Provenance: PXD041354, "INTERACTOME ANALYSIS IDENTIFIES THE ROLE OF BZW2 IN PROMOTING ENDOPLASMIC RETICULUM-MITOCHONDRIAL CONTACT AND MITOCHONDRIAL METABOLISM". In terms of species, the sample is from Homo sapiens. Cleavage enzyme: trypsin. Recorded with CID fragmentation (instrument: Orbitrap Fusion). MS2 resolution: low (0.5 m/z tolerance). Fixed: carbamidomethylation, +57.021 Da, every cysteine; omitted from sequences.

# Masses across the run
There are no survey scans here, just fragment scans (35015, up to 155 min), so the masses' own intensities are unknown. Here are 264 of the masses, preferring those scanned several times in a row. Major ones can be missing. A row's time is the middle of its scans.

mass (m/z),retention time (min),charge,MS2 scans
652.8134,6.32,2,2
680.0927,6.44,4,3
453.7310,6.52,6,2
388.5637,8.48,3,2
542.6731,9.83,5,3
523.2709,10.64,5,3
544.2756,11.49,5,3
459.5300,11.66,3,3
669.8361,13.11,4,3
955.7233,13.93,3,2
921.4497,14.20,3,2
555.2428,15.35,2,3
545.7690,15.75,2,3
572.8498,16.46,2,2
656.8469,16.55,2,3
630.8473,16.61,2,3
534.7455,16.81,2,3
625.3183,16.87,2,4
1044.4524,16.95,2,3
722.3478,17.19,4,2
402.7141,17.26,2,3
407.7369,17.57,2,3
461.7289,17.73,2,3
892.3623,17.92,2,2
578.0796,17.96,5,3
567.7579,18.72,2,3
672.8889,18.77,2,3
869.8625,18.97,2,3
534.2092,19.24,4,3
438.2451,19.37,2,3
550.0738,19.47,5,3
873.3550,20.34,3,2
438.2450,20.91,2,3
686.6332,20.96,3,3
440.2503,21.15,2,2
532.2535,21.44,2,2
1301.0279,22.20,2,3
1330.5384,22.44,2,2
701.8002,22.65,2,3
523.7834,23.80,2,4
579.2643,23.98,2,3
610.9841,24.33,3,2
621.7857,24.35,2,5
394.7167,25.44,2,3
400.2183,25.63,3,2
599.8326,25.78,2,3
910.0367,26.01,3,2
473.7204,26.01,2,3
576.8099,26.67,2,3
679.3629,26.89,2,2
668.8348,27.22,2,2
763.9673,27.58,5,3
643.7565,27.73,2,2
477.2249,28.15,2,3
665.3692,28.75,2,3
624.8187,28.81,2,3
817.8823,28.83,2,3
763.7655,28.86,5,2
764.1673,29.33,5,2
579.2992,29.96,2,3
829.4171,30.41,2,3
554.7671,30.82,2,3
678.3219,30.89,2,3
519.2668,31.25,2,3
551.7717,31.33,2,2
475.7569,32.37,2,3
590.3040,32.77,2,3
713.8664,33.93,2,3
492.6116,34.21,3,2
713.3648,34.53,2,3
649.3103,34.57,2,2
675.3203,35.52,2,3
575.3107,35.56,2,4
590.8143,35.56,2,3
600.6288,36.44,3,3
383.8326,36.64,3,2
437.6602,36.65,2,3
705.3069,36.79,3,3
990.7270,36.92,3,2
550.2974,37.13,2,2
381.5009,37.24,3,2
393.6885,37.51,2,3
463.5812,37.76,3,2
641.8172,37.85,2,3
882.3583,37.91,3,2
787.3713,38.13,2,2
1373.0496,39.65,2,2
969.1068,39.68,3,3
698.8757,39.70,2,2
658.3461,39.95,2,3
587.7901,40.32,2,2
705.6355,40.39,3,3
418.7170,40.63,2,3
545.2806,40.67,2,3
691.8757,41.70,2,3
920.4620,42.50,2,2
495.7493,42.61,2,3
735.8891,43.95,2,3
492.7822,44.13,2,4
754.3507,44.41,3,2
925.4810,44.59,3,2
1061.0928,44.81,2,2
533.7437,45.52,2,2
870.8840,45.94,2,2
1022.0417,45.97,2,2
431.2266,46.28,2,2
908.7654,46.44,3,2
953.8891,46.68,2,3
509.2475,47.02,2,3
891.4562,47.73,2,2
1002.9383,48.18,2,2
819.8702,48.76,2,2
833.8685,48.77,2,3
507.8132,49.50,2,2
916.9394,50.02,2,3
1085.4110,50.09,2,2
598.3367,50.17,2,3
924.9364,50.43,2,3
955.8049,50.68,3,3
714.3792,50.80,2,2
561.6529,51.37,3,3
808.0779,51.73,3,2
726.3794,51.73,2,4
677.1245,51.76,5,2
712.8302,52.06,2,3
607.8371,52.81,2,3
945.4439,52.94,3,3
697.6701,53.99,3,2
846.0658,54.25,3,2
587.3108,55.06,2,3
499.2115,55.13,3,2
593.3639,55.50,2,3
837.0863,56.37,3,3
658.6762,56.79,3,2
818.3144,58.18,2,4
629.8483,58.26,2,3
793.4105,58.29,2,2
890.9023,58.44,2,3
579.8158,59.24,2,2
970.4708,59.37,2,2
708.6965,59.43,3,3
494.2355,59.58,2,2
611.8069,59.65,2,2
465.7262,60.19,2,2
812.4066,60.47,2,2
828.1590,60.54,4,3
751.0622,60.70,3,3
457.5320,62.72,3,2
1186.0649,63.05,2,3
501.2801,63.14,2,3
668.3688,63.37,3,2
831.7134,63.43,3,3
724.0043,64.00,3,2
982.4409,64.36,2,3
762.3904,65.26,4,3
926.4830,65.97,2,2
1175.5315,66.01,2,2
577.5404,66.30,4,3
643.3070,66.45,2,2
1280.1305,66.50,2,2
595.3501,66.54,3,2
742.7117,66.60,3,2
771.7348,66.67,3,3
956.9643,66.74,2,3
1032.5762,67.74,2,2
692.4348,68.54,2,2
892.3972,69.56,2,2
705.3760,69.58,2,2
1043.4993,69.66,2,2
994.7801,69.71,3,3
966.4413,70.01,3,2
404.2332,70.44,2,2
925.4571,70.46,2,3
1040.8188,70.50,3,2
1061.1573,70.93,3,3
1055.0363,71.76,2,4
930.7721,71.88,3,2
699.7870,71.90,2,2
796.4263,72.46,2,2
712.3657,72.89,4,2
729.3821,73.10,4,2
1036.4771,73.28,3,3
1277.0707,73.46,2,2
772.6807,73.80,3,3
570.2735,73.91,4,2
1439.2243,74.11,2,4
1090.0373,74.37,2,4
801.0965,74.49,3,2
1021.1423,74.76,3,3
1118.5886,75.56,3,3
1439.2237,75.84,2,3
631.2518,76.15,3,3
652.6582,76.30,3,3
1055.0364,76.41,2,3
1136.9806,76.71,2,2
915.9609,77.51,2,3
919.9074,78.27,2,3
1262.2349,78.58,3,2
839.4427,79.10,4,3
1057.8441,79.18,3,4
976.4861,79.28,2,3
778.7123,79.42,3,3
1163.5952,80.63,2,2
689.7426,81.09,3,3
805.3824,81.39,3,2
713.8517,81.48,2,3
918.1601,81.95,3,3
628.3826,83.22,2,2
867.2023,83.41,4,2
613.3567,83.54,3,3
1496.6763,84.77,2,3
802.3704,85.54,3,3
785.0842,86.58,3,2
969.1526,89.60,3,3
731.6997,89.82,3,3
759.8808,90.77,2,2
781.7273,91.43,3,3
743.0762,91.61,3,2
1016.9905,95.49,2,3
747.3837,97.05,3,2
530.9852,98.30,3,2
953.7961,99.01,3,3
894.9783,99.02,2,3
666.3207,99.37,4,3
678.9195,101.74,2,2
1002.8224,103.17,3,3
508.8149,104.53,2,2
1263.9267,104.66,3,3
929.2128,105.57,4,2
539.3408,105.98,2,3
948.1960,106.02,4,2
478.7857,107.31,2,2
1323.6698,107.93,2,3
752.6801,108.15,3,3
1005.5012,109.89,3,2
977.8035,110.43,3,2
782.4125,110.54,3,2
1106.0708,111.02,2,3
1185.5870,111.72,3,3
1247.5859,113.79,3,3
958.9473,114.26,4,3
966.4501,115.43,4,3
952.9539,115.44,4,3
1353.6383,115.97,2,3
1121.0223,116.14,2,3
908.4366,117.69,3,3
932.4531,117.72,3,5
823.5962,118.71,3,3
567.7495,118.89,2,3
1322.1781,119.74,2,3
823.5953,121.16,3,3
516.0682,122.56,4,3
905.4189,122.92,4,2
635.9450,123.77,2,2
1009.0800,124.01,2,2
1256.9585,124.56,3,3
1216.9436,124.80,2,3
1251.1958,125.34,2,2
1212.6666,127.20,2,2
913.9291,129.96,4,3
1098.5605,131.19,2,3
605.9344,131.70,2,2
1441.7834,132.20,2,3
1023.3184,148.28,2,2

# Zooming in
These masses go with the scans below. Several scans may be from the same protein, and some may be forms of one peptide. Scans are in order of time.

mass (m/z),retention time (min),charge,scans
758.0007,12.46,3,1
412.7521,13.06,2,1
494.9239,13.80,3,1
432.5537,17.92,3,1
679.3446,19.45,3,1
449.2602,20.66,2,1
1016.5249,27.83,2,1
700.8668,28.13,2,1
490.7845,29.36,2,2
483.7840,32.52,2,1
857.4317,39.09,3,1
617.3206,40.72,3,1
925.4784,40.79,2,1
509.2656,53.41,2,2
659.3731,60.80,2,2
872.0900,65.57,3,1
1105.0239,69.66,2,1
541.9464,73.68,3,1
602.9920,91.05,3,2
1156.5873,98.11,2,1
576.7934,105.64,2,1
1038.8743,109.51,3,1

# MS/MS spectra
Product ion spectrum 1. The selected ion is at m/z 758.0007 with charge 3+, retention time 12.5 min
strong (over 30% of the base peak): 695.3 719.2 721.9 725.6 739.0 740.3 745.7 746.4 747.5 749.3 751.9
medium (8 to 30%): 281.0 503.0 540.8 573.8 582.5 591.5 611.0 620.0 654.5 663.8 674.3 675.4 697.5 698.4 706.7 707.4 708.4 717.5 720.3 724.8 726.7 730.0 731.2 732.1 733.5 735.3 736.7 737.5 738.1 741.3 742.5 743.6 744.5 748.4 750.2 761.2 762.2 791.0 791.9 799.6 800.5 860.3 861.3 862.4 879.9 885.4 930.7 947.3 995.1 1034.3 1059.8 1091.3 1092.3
Assignments:
674.3,y5
761.2,y6 +S
860.3,y7 +V
947.3,y8 +S
1034.3,y9 +S
1091.3,y10 +G
739.0,y21+++
540.8,b11++
591.5,b12++ +T
620.0,b13++ +G
706.7,b15++ +SS
879.9,b18++ +VSC
995.1,b20++ +TE
751.9,parent-H2O+++
675.4,y5 13C
861.3,y7 13C
1092.3,y10 13C
Suggested sequence: GHQDPSQATGTTGSSVSCTEEK(+8) (very high)
Protein: Protein FAM210B, mitochondrial (FAM210B, Q96KR6)

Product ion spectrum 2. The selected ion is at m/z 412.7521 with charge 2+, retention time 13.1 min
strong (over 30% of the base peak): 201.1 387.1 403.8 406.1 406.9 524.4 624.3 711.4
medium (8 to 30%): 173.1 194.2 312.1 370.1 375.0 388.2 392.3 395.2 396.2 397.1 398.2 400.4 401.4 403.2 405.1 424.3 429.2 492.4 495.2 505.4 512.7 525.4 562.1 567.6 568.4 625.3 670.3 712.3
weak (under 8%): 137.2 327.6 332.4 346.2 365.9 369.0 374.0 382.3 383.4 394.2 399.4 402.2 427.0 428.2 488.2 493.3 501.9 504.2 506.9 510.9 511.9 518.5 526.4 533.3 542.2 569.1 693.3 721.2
Assignments:
396.2,y3 +LQK(+8)
495.2,y4 +V
624.3,y5 +E
711.4,y6 +S
201.1,b2 +IS
429.2,b4 +EV
542.2,b5 +L
670.3,b6 +Q
137.2,y1-H2O
693.3,y6-H2O
312.1,b3-H2O
173.1,a2
403.8,parent-H2O++
625.3,y5 13C
712.3,y6 13C
Suggested sequence: ISEVLQK(+8) (very high)
Protein: Cytoskeleton-associated protein 4 (CKAP4, Q07065)

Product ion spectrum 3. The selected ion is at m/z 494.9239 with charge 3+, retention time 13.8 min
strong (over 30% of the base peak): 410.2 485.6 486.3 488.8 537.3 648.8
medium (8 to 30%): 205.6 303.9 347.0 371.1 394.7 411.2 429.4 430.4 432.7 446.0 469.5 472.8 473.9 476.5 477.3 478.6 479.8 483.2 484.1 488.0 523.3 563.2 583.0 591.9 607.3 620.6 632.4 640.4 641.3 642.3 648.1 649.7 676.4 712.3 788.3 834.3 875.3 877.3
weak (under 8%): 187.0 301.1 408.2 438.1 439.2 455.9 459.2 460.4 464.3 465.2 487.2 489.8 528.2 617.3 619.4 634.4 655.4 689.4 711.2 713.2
Assignments:
410.2,y4
303.9,y6++ +PV
460.4,y9++ +PES
591.9,y11++ +PR(+10)
620.6,y12++ +G
648.8,y13++ +G
187.0,b2 +DA
301.1,b4 +GG
877.3,b9
439.2,b9++
488.0,b10++ +P
537.3,b11++ +V
430.4,b9-H2O++
528.2,b11-H2O++
411.2,y4 13C
Suggested sequence: DAGGPR(+10)PESPVPAGR(+10) (very high)
Protein: Phosphatidylserine synthase 2 (PTDSS2, Q9BVG9)

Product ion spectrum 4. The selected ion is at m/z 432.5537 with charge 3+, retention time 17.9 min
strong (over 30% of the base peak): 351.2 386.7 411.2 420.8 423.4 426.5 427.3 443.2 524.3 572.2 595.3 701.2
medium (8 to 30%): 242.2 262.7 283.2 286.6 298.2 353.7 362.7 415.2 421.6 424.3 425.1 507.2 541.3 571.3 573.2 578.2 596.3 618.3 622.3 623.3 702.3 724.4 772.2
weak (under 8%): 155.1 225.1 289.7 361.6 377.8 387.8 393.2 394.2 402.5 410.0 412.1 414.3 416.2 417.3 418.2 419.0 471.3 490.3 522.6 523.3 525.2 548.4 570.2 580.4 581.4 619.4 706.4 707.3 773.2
Assignments:
155.1,y1 +K(+8)
283.2,y2 +Q
411.2,y3 +Q
524.3,y4 +L
262.7,y4++
595.3,y5 +A
298.2,y5++
724.4,y6 +E
362.7,y6++
225.1,b2 +HS
425.1,b4 +EA
572.2,b5 +F
286.6,b5++
701.2,b6 +E
351.2,b6++
772.2,b7 +A
386.7,b7++
443.2,b8++ +L
393.2,y3-H2O
706.4,y6-H2O
353.7,y6-H2O++
507.2,b9++ or y4-NH3
426.5,parent-H2O+++
412.1,y3 13C
525.2,y4 13C
573.2,b5 13C
596.3,y5 13C
702.3,b6 13C
773.2,b7 13C
Suggested sequence: HSEAFEALQQK(+8) (very high)
Protein: Cytoskeleton-associated protein 4 (CKAP4, Q07065)

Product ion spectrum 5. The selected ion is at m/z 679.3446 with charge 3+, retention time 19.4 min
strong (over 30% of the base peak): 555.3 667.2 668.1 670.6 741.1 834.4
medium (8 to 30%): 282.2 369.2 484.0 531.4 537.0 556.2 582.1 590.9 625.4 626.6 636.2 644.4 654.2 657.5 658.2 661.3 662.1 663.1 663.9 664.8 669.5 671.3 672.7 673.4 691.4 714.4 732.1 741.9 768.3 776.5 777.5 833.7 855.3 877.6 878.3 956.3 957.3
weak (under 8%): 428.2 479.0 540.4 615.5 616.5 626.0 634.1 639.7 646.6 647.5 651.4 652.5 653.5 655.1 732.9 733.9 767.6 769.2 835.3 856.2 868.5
Assignments:
555.3,y5
956.3,y8 +CQL
479.0,y8++
833.7,y15++
484.0,b10++
540.4,b11++ +L
741.1,b14++ +CQL
651.4,y6-NH3
531.4,b11-H2O++
732.1,b14-H2O++
673.4,parent-H2O+++
556.2,y5 13C
Suggested sequence: TNPGPVGETLLCQLSSYAK isolated at M+1 (low)
Protein: KAT8 regulatory NSL complex subunit 2 (KANSL2, Q9H9L4), if the peptide is right

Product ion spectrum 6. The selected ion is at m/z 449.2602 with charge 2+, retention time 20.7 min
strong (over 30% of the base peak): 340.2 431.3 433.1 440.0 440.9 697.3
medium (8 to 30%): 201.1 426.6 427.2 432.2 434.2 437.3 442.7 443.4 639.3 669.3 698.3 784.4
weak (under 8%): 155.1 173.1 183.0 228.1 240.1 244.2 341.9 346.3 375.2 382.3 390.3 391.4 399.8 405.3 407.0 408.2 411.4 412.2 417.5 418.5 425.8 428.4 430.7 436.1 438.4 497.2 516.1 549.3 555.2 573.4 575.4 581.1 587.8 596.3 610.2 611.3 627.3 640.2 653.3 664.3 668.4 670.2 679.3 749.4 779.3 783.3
Assignments:
155.1,y1 +K(+8)
382.3,y3 +NL
497.2,y4 +D
697.3,y6 +SL
784.4,y7 +S
201.1,b2 +LS
516.1,b5 +SLD
679.3,y6-H2O
173.1,a2
440.0,parent-H2O++
698.3,y6 13C
Suggested sequence: LSSLDNLK(+8) (very high)
Protein: Cytoskeleton-associated protein 4 (CKAP4, Q07065)

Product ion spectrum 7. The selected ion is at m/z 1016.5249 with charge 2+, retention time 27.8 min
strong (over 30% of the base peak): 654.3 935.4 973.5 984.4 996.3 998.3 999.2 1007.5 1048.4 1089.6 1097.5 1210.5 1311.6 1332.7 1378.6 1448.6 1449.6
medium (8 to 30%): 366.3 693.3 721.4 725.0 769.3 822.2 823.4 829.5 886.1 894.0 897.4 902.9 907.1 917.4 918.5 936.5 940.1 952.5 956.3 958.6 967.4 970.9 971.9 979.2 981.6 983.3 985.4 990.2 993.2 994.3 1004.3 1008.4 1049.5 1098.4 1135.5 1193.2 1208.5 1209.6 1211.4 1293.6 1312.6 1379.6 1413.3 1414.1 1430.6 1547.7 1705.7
Assignments:
654.3,y6
769.3,y7 +D
897.4,y8 +Q
984.4,y9 +S
1097.5,y10 +L
1210.5,y11 +L
1311.6,y12 +T
1448.6,y13 +H
725.0,y13++
1547.7,y14 +V
902.9,y16++ +EQ
721.4,b6
822.2,b7 +T
935.4,b8 +L
1048.4,b9 +L
1135.5,b10 +S
1378.6,b12 +QD
1705.7,b15 +QAQ
1293.6,y12-H2O
1430.6,y13-H2O
829.5,y15-H2O++
894.0,y16-H2O++
917.4,b8-H2O
693.3,a6
967.4,y9-NH3 or y17++
1007.5,parent-H2O++
936.5,b8 13C
985.4,y9 13C
1049.5,b9 13C
1098.4,y10 13C
1211.4,y11 13C
1312.6,y12 13C
1379.6,b12 13C
1449.6,y13 13C
Suggested sequence: VQEQVHTLLSQDQAQAAR(+10) (very high)
Protein: Cytoskeleton-associated protein 4 (CKAP4, Q07065)

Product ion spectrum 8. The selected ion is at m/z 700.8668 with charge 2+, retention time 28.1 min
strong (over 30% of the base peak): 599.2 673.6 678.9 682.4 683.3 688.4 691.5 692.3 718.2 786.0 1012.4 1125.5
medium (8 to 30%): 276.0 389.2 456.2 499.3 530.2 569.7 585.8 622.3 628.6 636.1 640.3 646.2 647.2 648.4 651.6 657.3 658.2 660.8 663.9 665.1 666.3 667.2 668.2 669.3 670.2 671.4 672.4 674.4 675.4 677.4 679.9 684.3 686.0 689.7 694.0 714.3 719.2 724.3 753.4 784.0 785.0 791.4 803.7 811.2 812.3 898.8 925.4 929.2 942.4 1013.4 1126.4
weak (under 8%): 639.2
Assignments:
456.2,y4
667.2,y6 +PN
724.3,y7 +G
925.4,y9 +NS
1012.4,y10 +S
1125.5,y11 +L
276.0,b2 +FQ
389.2,b3 +L
691.5,parent-H2O++
1013.4,y10 13C
1126.4,y11 13C
Suggested sequence: FQLSNSGPNSTIK(+8) (moderate) / FQLSNSGPNSTLK(+8) (very low)
Protein: Extended synaptotagmin-2 (ESYT2, A0FGR8)

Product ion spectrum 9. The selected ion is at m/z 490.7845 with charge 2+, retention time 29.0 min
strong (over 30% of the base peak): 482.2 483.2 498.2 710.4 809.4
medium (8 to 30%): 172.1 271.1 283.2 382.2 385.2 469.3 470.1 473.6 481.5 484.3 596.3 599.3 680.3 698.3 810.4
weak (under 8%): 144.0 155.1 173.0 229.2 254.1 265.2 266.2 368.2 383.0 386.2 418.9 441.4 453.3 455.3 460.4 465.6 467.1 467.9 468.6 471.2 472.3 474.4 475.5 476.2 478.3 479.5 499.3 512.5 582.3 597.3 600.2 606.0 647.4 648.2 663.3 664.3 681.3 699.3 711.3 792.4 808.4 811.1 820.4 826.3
Assignments:
382.2,y3 +QVK(+8)
469.3,y4 +S
809.4,y8
172.1,b2 +GN
599.3,b7
826.3,b9 +QV
663.3,y6-H2O
792.4,y8-NH3
283.2,b4-NH3
582.3,b7-NH3
710.4,b8-NH3
808.4,b9-H2O
144.0,a2
385.2,a5
383.0,y3 13C
470.1,y4 13C
600.2,b7 13C
664.3,y6-H2O 13C
711.3,b8-NH3 13C
810.4,y8 13C
Suggested sequence: GNGAIVSQVK(+8) (high) / GNGAIVSVQK(+8) (very low)
Protein: Proto-oncogene tyrosine-protein kinase ROS (ROS1, P08922)

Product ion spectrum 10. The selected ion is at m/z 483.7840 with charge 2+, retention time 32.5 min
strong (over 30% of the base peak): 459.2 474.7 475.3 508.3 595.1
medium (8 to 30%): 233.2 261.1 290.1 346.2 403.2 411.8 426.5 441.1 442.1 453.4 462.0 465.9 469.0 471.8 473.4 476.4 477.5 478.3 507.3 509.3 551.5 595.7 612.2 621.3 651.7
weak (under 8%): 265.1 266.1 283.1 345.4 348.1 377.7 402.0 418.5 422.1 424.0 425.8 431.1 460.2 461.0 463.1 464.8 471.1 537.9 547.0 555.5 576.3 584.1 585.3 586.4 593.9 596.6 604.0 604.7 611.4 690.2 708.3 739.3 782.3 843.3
Assignments:
508.3,y4
621.3,y5 +L
708.3,y6 +S
411.8,y7++ +N
346.2,b4
459.2,b5 +L
782.3,b8 +PLL
441.1,b5-H2O
474.7,parent-H2O++
460.2,b5 13C
509.3,y4 13C
Suggested sequence: GSNSLPLLR(+10) (very high)
Protein: Transmembrane protein 33 (TMEM33, P57088)

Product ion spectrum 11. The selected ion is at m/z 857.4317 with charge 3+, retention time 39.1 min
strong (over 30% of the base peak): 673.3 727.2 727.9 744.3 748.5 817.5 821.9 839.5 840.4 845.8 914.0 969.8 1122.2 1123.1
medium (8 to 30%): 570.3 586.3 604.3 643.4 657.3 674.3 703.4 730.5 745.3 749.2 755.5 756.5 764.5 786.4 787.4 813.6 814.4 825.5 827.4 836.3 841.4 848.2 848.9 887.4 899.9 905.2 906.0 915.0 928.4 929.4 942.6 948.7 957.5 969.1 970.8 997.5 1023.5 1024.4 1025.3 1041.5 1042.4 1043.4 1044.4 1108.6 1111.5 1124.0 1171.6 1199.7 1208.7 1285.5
Assignments:
570.3,y5
657.3,y6 +S
744.3,y7 +S
928.4,y9 +AL
1043.4,y10 +D
1171.6,y11 +Q
730.5,y14++ +SSN
787.4,y15++ +N
825.5,b7
997.5,b9 +TA
1111.5,b10 +N
764.5,b14++
821.9,b15++ +D
914.0,b17++ +AL
957.5,b18++ +S
1108.6,b21++ +SNT
1208.7,b23++ +SL
643.4,b12++ or y12++
1285.5,y12 or b12
745.3,y7 13C
929.4,y9 13C
1044.4,y10 13C
Suggested sequence: VLFR(+10)PSDTANSSNQDALSSNTSLK(+8) (very high)
Protein: ER membrane protein complex subunit 5 (MMGT1, Q8N4V1)

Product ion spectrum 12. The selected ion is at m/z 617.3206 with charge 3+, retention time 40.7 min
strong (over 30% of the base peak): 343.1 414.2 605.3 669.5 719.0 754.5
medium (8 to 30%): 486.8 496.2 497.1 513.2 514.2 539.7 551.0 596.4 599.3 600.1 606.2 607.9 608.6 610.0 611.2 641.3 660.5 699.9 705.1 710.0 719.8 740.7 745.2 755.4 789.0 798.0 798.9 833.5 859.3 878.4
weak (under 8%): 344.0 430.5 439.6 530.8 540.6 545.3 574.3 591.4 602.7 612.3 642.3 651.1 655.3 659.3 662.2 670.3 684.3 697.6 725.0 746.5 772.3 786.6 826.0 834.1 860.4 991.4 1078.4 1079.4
Assignments:
343.1,y3 +SAR(+10)
414.2,y4 +A
513.2,y5 +V
641.3,y6 +Q
772.3,y7 +M
859.3,y8 +S
486.8,y9++ +L
878.4,b8
439.6,b8++
991.4,b9 +L
1078.4,b10 +S
539.7,b10++
605.3,b11++ +M
669.5,b12++ +Q
719.0,b13++ +V
754.5,b14++ +A
798.0,b15++ +S
833.5,b16++ +A
596.4,b11-H2O++
660.5,b12-H2O++
710.0,b13-H2O++
789.0,b15-H2O++
496.2,b9++ or y5-NH3
611.2,parent-H2O+++
514.2,y5 13C
642.3,y6 13C
Suggested sequence: LQHVEDGVLSMQVASAR(+10) (very high)
Protein: Cytoskeleton-associated protein 4 (CKAP4, Q07065)

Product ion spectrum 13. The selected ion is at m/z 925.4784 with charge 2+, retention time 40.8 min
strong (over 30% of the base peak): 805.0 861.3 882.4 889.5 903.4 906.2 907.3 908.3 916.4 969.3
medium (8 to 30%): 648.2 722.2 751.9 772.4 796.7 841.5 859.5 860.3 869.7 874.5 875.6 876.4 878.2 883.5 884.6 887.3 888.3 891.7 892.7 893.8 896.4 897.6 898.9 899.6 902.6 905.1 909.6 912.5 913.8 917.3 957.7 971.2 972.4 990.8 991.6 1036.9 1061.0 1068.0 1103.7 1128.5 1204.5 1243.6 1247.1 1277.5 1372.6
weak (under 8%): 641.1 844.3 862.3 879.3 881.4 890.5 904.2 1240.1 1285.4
Same neutral mass as scan 12, at another charge and at about the same time. The peaks in common include that scan's b8, y6, y7 and y8.
Assignments:
641.1,y6
772.4,y7 +M
859.5,y8 +S
972.4,y9 +L
1128.5,y11 +GV
1243.6,y12 +D
1372.6,y13 +E
805.0,y15++ +HV
722.2,b6
878.2,b8 +GV
861.3,b8-NH3
916.4,parent-H2O++
862.3,b8-NH3 13C
879.3,b8 13C
Suggested sequence: LQHVEDGVLSMQVASAR(+10) (very high)
Protein: Cytoskeleton-associated protein 4 (CKAP4, Q07065)

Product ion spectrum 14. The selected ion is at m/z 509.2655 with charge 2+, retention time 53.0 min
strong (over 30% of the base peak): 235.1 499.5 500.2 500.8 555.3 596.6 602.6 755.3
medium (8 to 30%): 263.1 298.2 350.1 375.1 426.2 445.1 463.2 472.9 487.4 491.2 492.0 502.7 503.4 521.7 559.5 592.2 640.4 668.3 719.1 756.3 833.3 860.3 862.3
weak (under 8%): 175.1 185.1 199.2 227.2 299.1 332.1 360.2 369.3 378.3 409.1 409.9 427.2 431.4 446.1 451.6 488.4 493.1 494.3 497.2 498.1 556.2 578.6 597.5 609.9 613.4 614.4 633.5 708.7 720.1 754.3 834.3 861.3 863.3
Assignments:
185.1,y1 +R(+10)
298.2,y2 +L
426.2,y3 +Q
555.3,y4 +E
668.3,y5 +L
755.3,y6 +S
378.3,y6++
263.1,b2 +DF
350.1,b3 +S
463.2,b4 +L
592.2,b5 +E
833.3,b7 +QL
409.1,y3-NH3
332.1,b3-H2O
445.1,b4-H2O
235.1,a2
500.2,parent-H2O++
427.2,y3 13C
446.1,b4-H2O 13C
556.2,y4 13C
756.3,y6 13C
834.3,b7 13C
Suggested sequence: DFSLEQLR(+10) (very high)
Protein: Membrane-associated progesterone receptor component 2 (PGRMC2, O15173)

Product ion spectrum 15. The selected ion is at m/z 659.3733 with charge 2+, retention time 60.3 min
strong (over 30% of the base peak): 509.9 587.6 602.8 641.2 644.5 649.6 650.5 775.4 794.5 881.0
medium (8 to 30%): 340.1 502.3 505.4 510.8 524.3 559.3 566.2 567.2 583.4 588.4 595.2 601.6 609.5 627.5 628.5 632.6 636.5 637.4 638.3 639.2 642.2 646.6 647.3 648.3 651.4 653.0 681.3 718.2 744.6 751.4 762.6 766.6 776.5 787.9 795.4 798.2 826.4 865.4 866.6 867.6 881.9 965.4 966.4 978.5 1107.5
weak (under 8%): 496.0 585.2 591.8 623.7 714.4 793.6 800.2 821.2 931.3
Assignments:
567.2,y5
681.3,y6 +N
794.5,y7 +I
865.4,y8 +A
978.5,y9 +L
1107.5,y10 +E
602.8,y11++ +P
340.1,b3 +IPE
524.3,b5 +LA
637.4,b6 +I
751.4,b7 +N
650.5,parent-H2O++
795.4,y7 13C
Suggested sequence: IPELAINPLGDR(+10) (very high)
Protein: Calcineurin B homologous protein 1 (CHP1, Q99653)

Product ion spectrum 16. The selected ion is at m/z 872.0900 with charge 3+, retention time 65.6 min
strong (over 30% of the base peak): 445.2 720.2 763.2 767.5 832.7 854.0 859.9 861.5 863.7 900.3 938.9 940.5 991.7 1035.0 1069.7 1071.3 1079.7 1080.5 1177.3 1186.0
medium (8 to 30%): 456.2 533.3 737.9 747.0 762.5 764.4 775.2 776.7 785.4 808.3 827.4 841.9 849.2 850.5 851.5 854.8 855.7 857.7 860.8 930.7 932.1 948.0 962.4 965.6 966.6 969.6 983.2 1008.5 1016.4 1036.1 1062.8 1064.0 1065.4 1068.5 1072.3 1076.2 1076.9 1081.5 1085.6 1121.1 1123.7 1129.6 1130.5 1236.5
Assignments:
445.2,y3 +PYR(+10)
720.2,y6 +SST
1065.4,y9 +PTF
533.3,y9++
1236.5,y11 +NG
965.6,y16++
1080.5,y18++ +TQ
1129.6,y19++ +V
1186.0,y20++ +L
456.2,b4
747.0,b12++
948.0,b16++
991.7,b17++ +S
1035.0,b18++ +S
1085.6,b19++ +T
Suggested sequence: DQLVTQLHWQENGPTFSSTPYR(+10) (very high)
Protein: Guanine nucleotide-exchange factor SEC12 (PREB, Q9HCU5)

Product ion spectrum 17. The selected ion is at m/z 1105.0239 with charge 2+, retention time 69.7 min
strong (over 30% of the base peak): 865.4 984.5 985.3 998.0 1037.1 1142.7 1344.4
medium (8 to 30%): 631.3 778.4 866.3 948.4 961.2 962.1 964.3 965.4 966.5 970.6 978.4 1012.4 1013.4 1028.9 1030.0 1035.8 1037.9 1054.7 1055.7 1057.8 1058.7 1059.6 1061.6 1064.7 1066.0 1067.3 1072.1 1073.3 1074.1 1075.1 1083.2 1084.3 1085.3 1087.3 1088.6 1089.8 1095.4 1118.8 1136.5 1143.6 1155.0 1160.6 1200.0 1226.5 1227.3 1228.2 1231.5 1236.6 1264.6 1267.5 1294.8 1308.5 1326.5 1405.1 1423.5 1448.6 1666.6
Assignments:
631.3,y5
778.4,y6 +F
865.4,y7 +S
978.4,y8 +I
1136.5,y10 +SA
1308.5,y12 +GD
1423.5,y13 +D
1666.6,y15 +DQ
998.0,y18++ +QEA
1073.3,b10
1231.5,b12 +SA
1344.4,b13 +I
1326.5,b13-H2O
866.3,y7 13C
Suggested sequence: TIQEADQDGDSAISFTEFVK(+8) (very high)
Protein: Calcineurin B homologous protein 1 (CHP1, Q99653)

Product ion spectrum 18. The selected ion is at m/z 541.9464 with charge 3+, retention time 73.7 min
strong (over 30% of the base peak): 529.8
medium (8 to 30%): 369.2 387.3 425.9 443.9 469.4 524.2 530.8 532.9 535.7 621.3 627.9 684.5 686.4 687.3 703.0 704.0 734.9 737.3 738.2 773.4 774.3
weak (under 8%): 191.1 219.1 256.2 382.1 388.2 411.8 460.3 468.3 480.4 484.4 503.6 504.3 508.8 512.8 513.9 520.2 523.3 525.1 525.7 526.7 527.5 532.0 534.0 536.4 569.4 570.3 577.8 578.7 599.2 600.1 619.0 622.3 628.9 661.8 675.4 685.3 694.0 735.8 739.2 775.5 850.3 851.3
Assignments:
686.4,y7
773.4,y8 +S
387.3,y8++
443.9,y9++ +L
703.0,y13++
219.1,b2 +M(ox)A
737.3,b6
369.2,b6++
850.3,b7 +L
425.9,b7++
469.4,b8++ +S
524.2,b9-H2O++
191.1,a2
535.7,parent-H2O+++
687.3,y7 13C
774.3,y8 13C
Suggested sequence: M(ox)AFEELLSQVGGLGR isolated at M+1 (low)
Protein: Solute carrier family 22 member 10 (SLC22A10, Q63ZE4), if the peptide is right

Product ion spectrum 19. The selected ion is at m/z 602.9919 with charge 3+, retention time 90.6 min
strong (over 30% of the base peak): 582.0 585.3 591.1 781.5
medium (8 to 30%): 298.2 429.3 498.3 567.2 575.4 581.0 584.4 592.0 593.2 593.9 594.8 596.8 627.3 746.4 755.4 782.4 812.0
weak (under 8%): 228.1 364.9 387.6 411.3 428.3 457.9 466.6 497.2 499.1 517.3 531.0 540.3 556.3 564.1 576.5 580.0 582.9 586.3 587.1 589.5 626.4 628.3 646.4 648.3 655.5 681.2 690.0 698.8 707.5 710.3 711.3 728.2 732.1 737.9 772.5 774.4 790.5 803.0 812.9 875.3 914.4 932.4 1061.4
Assignments:
298.2,y2 +LR(+10)
498.3,y4 +SI
774.4,y6 +FE
540.3,y9++ +FGT
626.4,y11++ +AT
790.5,y14++ +SLQ
228.1,b2 +VQ
428.3,b4 +SL
556.3,b5 +Q
728.2,b7 +AT
517.3,b10++ +FGT
655.5,b12++ +FE
698.8,b13++ +S
755.4,b14++ +I
812.0,b15++ +L
781.5,y14-H2O++
746.4,b14-H2O++
582.0,b11-H2O++ or y10-H2O++
591.1,y10++ or b11++
627.3,y5 or b6
499.1,y4 13C
Suggested sequence: VQSLQATFGTFESILR(+10) (low) / VQSLQATFGTFESLLR(+10) (low)
Protein: Cytoskeleton-associated protein 4 (CKAP4, Q07065)

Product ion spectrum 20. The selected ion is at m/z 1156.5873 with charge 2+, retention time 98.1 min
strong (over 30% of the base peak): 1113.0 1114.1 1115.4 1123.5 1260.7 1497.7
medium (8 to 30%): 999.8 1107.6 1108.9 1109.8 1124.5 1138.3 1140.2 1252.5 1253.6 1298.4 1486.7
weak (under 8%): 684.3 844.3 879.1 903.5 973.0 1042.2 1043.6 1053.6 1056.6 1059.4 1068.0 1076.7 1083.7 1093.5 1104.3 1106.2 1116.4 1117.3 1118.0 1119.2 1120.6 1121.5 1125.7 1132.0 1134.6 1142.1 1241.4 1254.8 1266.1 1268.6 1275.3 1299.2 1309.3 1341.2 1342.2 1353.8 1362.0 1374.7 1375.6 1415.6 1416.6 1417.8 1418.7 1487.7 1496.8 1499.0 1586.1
Assignments:
684.3,y6
1053.6,y10
1252.5,y13 +GAA
1415.6,y14 +Y
999.8,y20++
1113.0,y22++ +IN
1107.6,y11-NH3
1042.2,b10-H2O
1241.4,b13-H2O
1486.7,y15 or b15
1253.6,y13 13C
Suggested sequence: SINPDEAVAYGAAVQAAILMGDK(+8) (very high)
Protein: Heat shock 70 kDa protein 1A (HSPA1A, P0DMV8) (or a close relative)

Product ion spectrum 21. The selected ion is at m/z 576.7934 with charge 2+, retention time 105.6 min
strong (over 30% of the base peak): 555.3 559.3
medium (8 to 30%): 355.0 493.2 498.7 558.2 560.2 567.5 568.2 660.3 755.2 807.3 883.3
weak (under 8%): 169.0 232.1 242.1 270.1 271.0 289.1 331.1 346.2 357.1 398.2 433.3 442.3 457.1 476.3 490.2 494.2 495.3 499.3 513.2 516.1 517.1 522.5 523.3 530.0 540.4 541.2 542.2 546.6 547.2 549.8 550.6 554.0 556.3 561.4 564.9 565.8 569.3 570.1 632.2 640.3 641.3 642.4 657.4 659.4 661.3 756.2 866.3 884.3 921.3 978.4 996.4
Assignments:
232.1,y2 +GR
346.2,y3 +N
493.2,y4 +F
640.3,y5 +F
755.2,y6 +D
883.3,y7 +Q
442.3,y7++
996.4,y8 +L
498.7,y8++
270.1,b2 +(carb)-LL
398.2,b3 +Q
513.2,b4 +D
660.3,b5 +F
807.3,b6 +F
921.3,b7 +N
242.1,a2
567.5,parent-H2O++
494.2,y4 13C
641.3,y5 13C
661.3,b5 13C
756.2,y6 13C
884.3,y7 13C
Suggested sequence: (carb)-LLQDFFNGR (high)
Protein: Heat shock 70 kDa protein 1A (HSPA1A, P0DMV8)

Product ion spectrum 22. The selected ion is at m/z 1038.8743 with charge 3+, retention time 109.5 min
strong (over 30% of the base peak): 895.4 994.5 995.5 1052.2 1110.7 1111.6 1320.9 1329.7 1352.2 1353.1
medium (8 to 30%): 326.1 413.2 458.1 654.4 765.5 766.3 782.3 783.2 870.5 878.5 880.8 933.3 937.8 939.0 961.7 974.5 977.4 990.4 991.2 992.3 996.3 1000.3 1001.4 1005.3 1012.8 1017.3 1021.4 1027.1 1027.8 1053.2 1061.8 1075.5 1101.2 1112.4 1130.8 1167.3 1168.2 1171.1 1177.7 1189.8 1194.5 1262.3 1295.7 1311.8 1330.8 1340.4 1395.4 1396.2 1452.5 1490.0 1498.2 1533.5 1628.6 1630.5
Assignments:
326.1,y3 +NGK(+8)
413.2,y4 +S
654.4,y6 +QL
782.3,y7 +Q
895.4,y8 +I
994.5,y9 +V
1329.7,y24++
458.1,b5
1000.3,b10
765.5,b15++
1110.7,b21++
1167.3,b22++ +I
1352.2,b25++ +QQL
1395.4,b26++ +S
1452.5,b27++ +N
878.5,y8-NH3
870.5,b17-H2O++
995.5,b19-H2O++
1052.2,b20-H2O++
783.2,y7 13C
Suggested sequence: VGETAPPNAYTVTDLVEYSIVIQQLSNGK(+8) (high)
Protein: Dolichyl-diphosphooligosaccharide--protein glycosyltransferase 48 kDa subunit (DDOST, P39656)

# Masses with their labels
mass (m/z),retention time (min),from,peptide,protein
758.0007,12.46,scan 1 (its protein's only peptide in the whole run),GHQDPSQATGTTGSSVSCTEEK(+8),FAM210B (rests on one peptide)
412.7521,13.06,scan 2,ISEVLQK(+8),CKAP4
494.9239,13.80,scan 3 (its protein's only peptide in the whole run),DAGGPR(+10)PESPVPAGR(+10),PTDSS2 (rests on one peptide)
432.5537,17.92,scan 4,HSEAFEALQQK(+8),CKAP4
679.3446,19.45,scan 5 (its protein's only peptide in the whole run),TNPGPVGETLLCQLSSYAK isolated at M+1 (uncertain),"KANSL2, if the peptide is right (rests on one peptide)"
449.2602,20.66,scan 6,LSSLDNLK(+8),CKAP4
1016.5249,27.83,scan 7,VQEQVHTLLSQDQAQAAR(+10),CKAP4
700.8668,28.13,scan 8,FQLSNSGPNSTIK(+8) (I or L uncertain),ESYT2
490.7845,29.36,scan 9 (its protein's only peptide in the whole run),GNGAIVSQVK(+8),ROS1 (rests on one peptide)
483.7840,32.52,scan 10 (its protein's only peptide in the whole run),GSNSLPLLR(+10),TMEM33 (rests on one peptide)
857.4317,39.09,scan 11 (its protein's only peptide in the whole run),VLFR(+10)PSDTANSSNQDALSSNTSLK(+8),MMGT1 (rests on one peptide)
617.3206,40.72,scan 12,LQHVEDGVLSMQVASAR(+10),CKAP4
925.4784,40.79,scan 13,LQHVEDGVLSMQVASAR(+10),CKAP4
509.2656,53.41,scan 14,DFSLEQLR(+10),PGRMC2
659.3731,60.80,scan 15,IPELAINPLGDR(+10),CHP1
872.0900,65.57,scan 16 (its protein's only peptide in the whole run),DQLVTQLHWQENGPTFSSTPYR(+10),PREB (rests on one peptide)
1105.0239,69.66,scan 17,TIQEADQDGDSAISFTEFVK(+8),CHP1
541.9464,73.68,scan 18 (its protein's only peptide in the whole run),M(ox)AFEELLSQVGGLGR isolated at M+1 (uncertain),"SLC22A10, if the peptide is right (rests on one peptide)"
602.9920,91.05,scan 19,VQSLQATFGTFESILR(+10) (I or L uncertain),CKAP4
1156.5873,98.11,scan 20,SINPDEAVAYGAAVQAAILMGDK(+8),HSPA1A (or a close relative)
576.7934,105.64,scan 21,(carb)-LLQDFFNGR,HSPA1A
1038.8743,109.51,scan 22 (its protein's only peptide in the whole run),VGETAPPNAYTVTDLVEYSIVIQQLSNGK(+8),DDOST (rests on one peptide)

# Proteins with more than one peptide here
- Scans 2, 4, 6, 7, 12, 13 and 19: 6 peptides of Cytoskeleton-associated protein 4 (CKAP4, Q07065). These scans cover residues 162-177, 200-206, 395-405, 413-429, 506-523 and 533-540 of its 602 residues.
- Scans 15 and 17: 2 peptides of Calcineurin B homologous protein 1 (CHP1, Q99653). These scans cover residues 54-65 and 159-178 of its 195 residues.
- Scans 20 and 21: 2 peptides of Heat shock 70 kDa protein 1A (HSPA1A, P0DMV8). These scans cover residues 349-357 and 362-384 of its 641 residues. 1 of the peptides could also come from a close relative.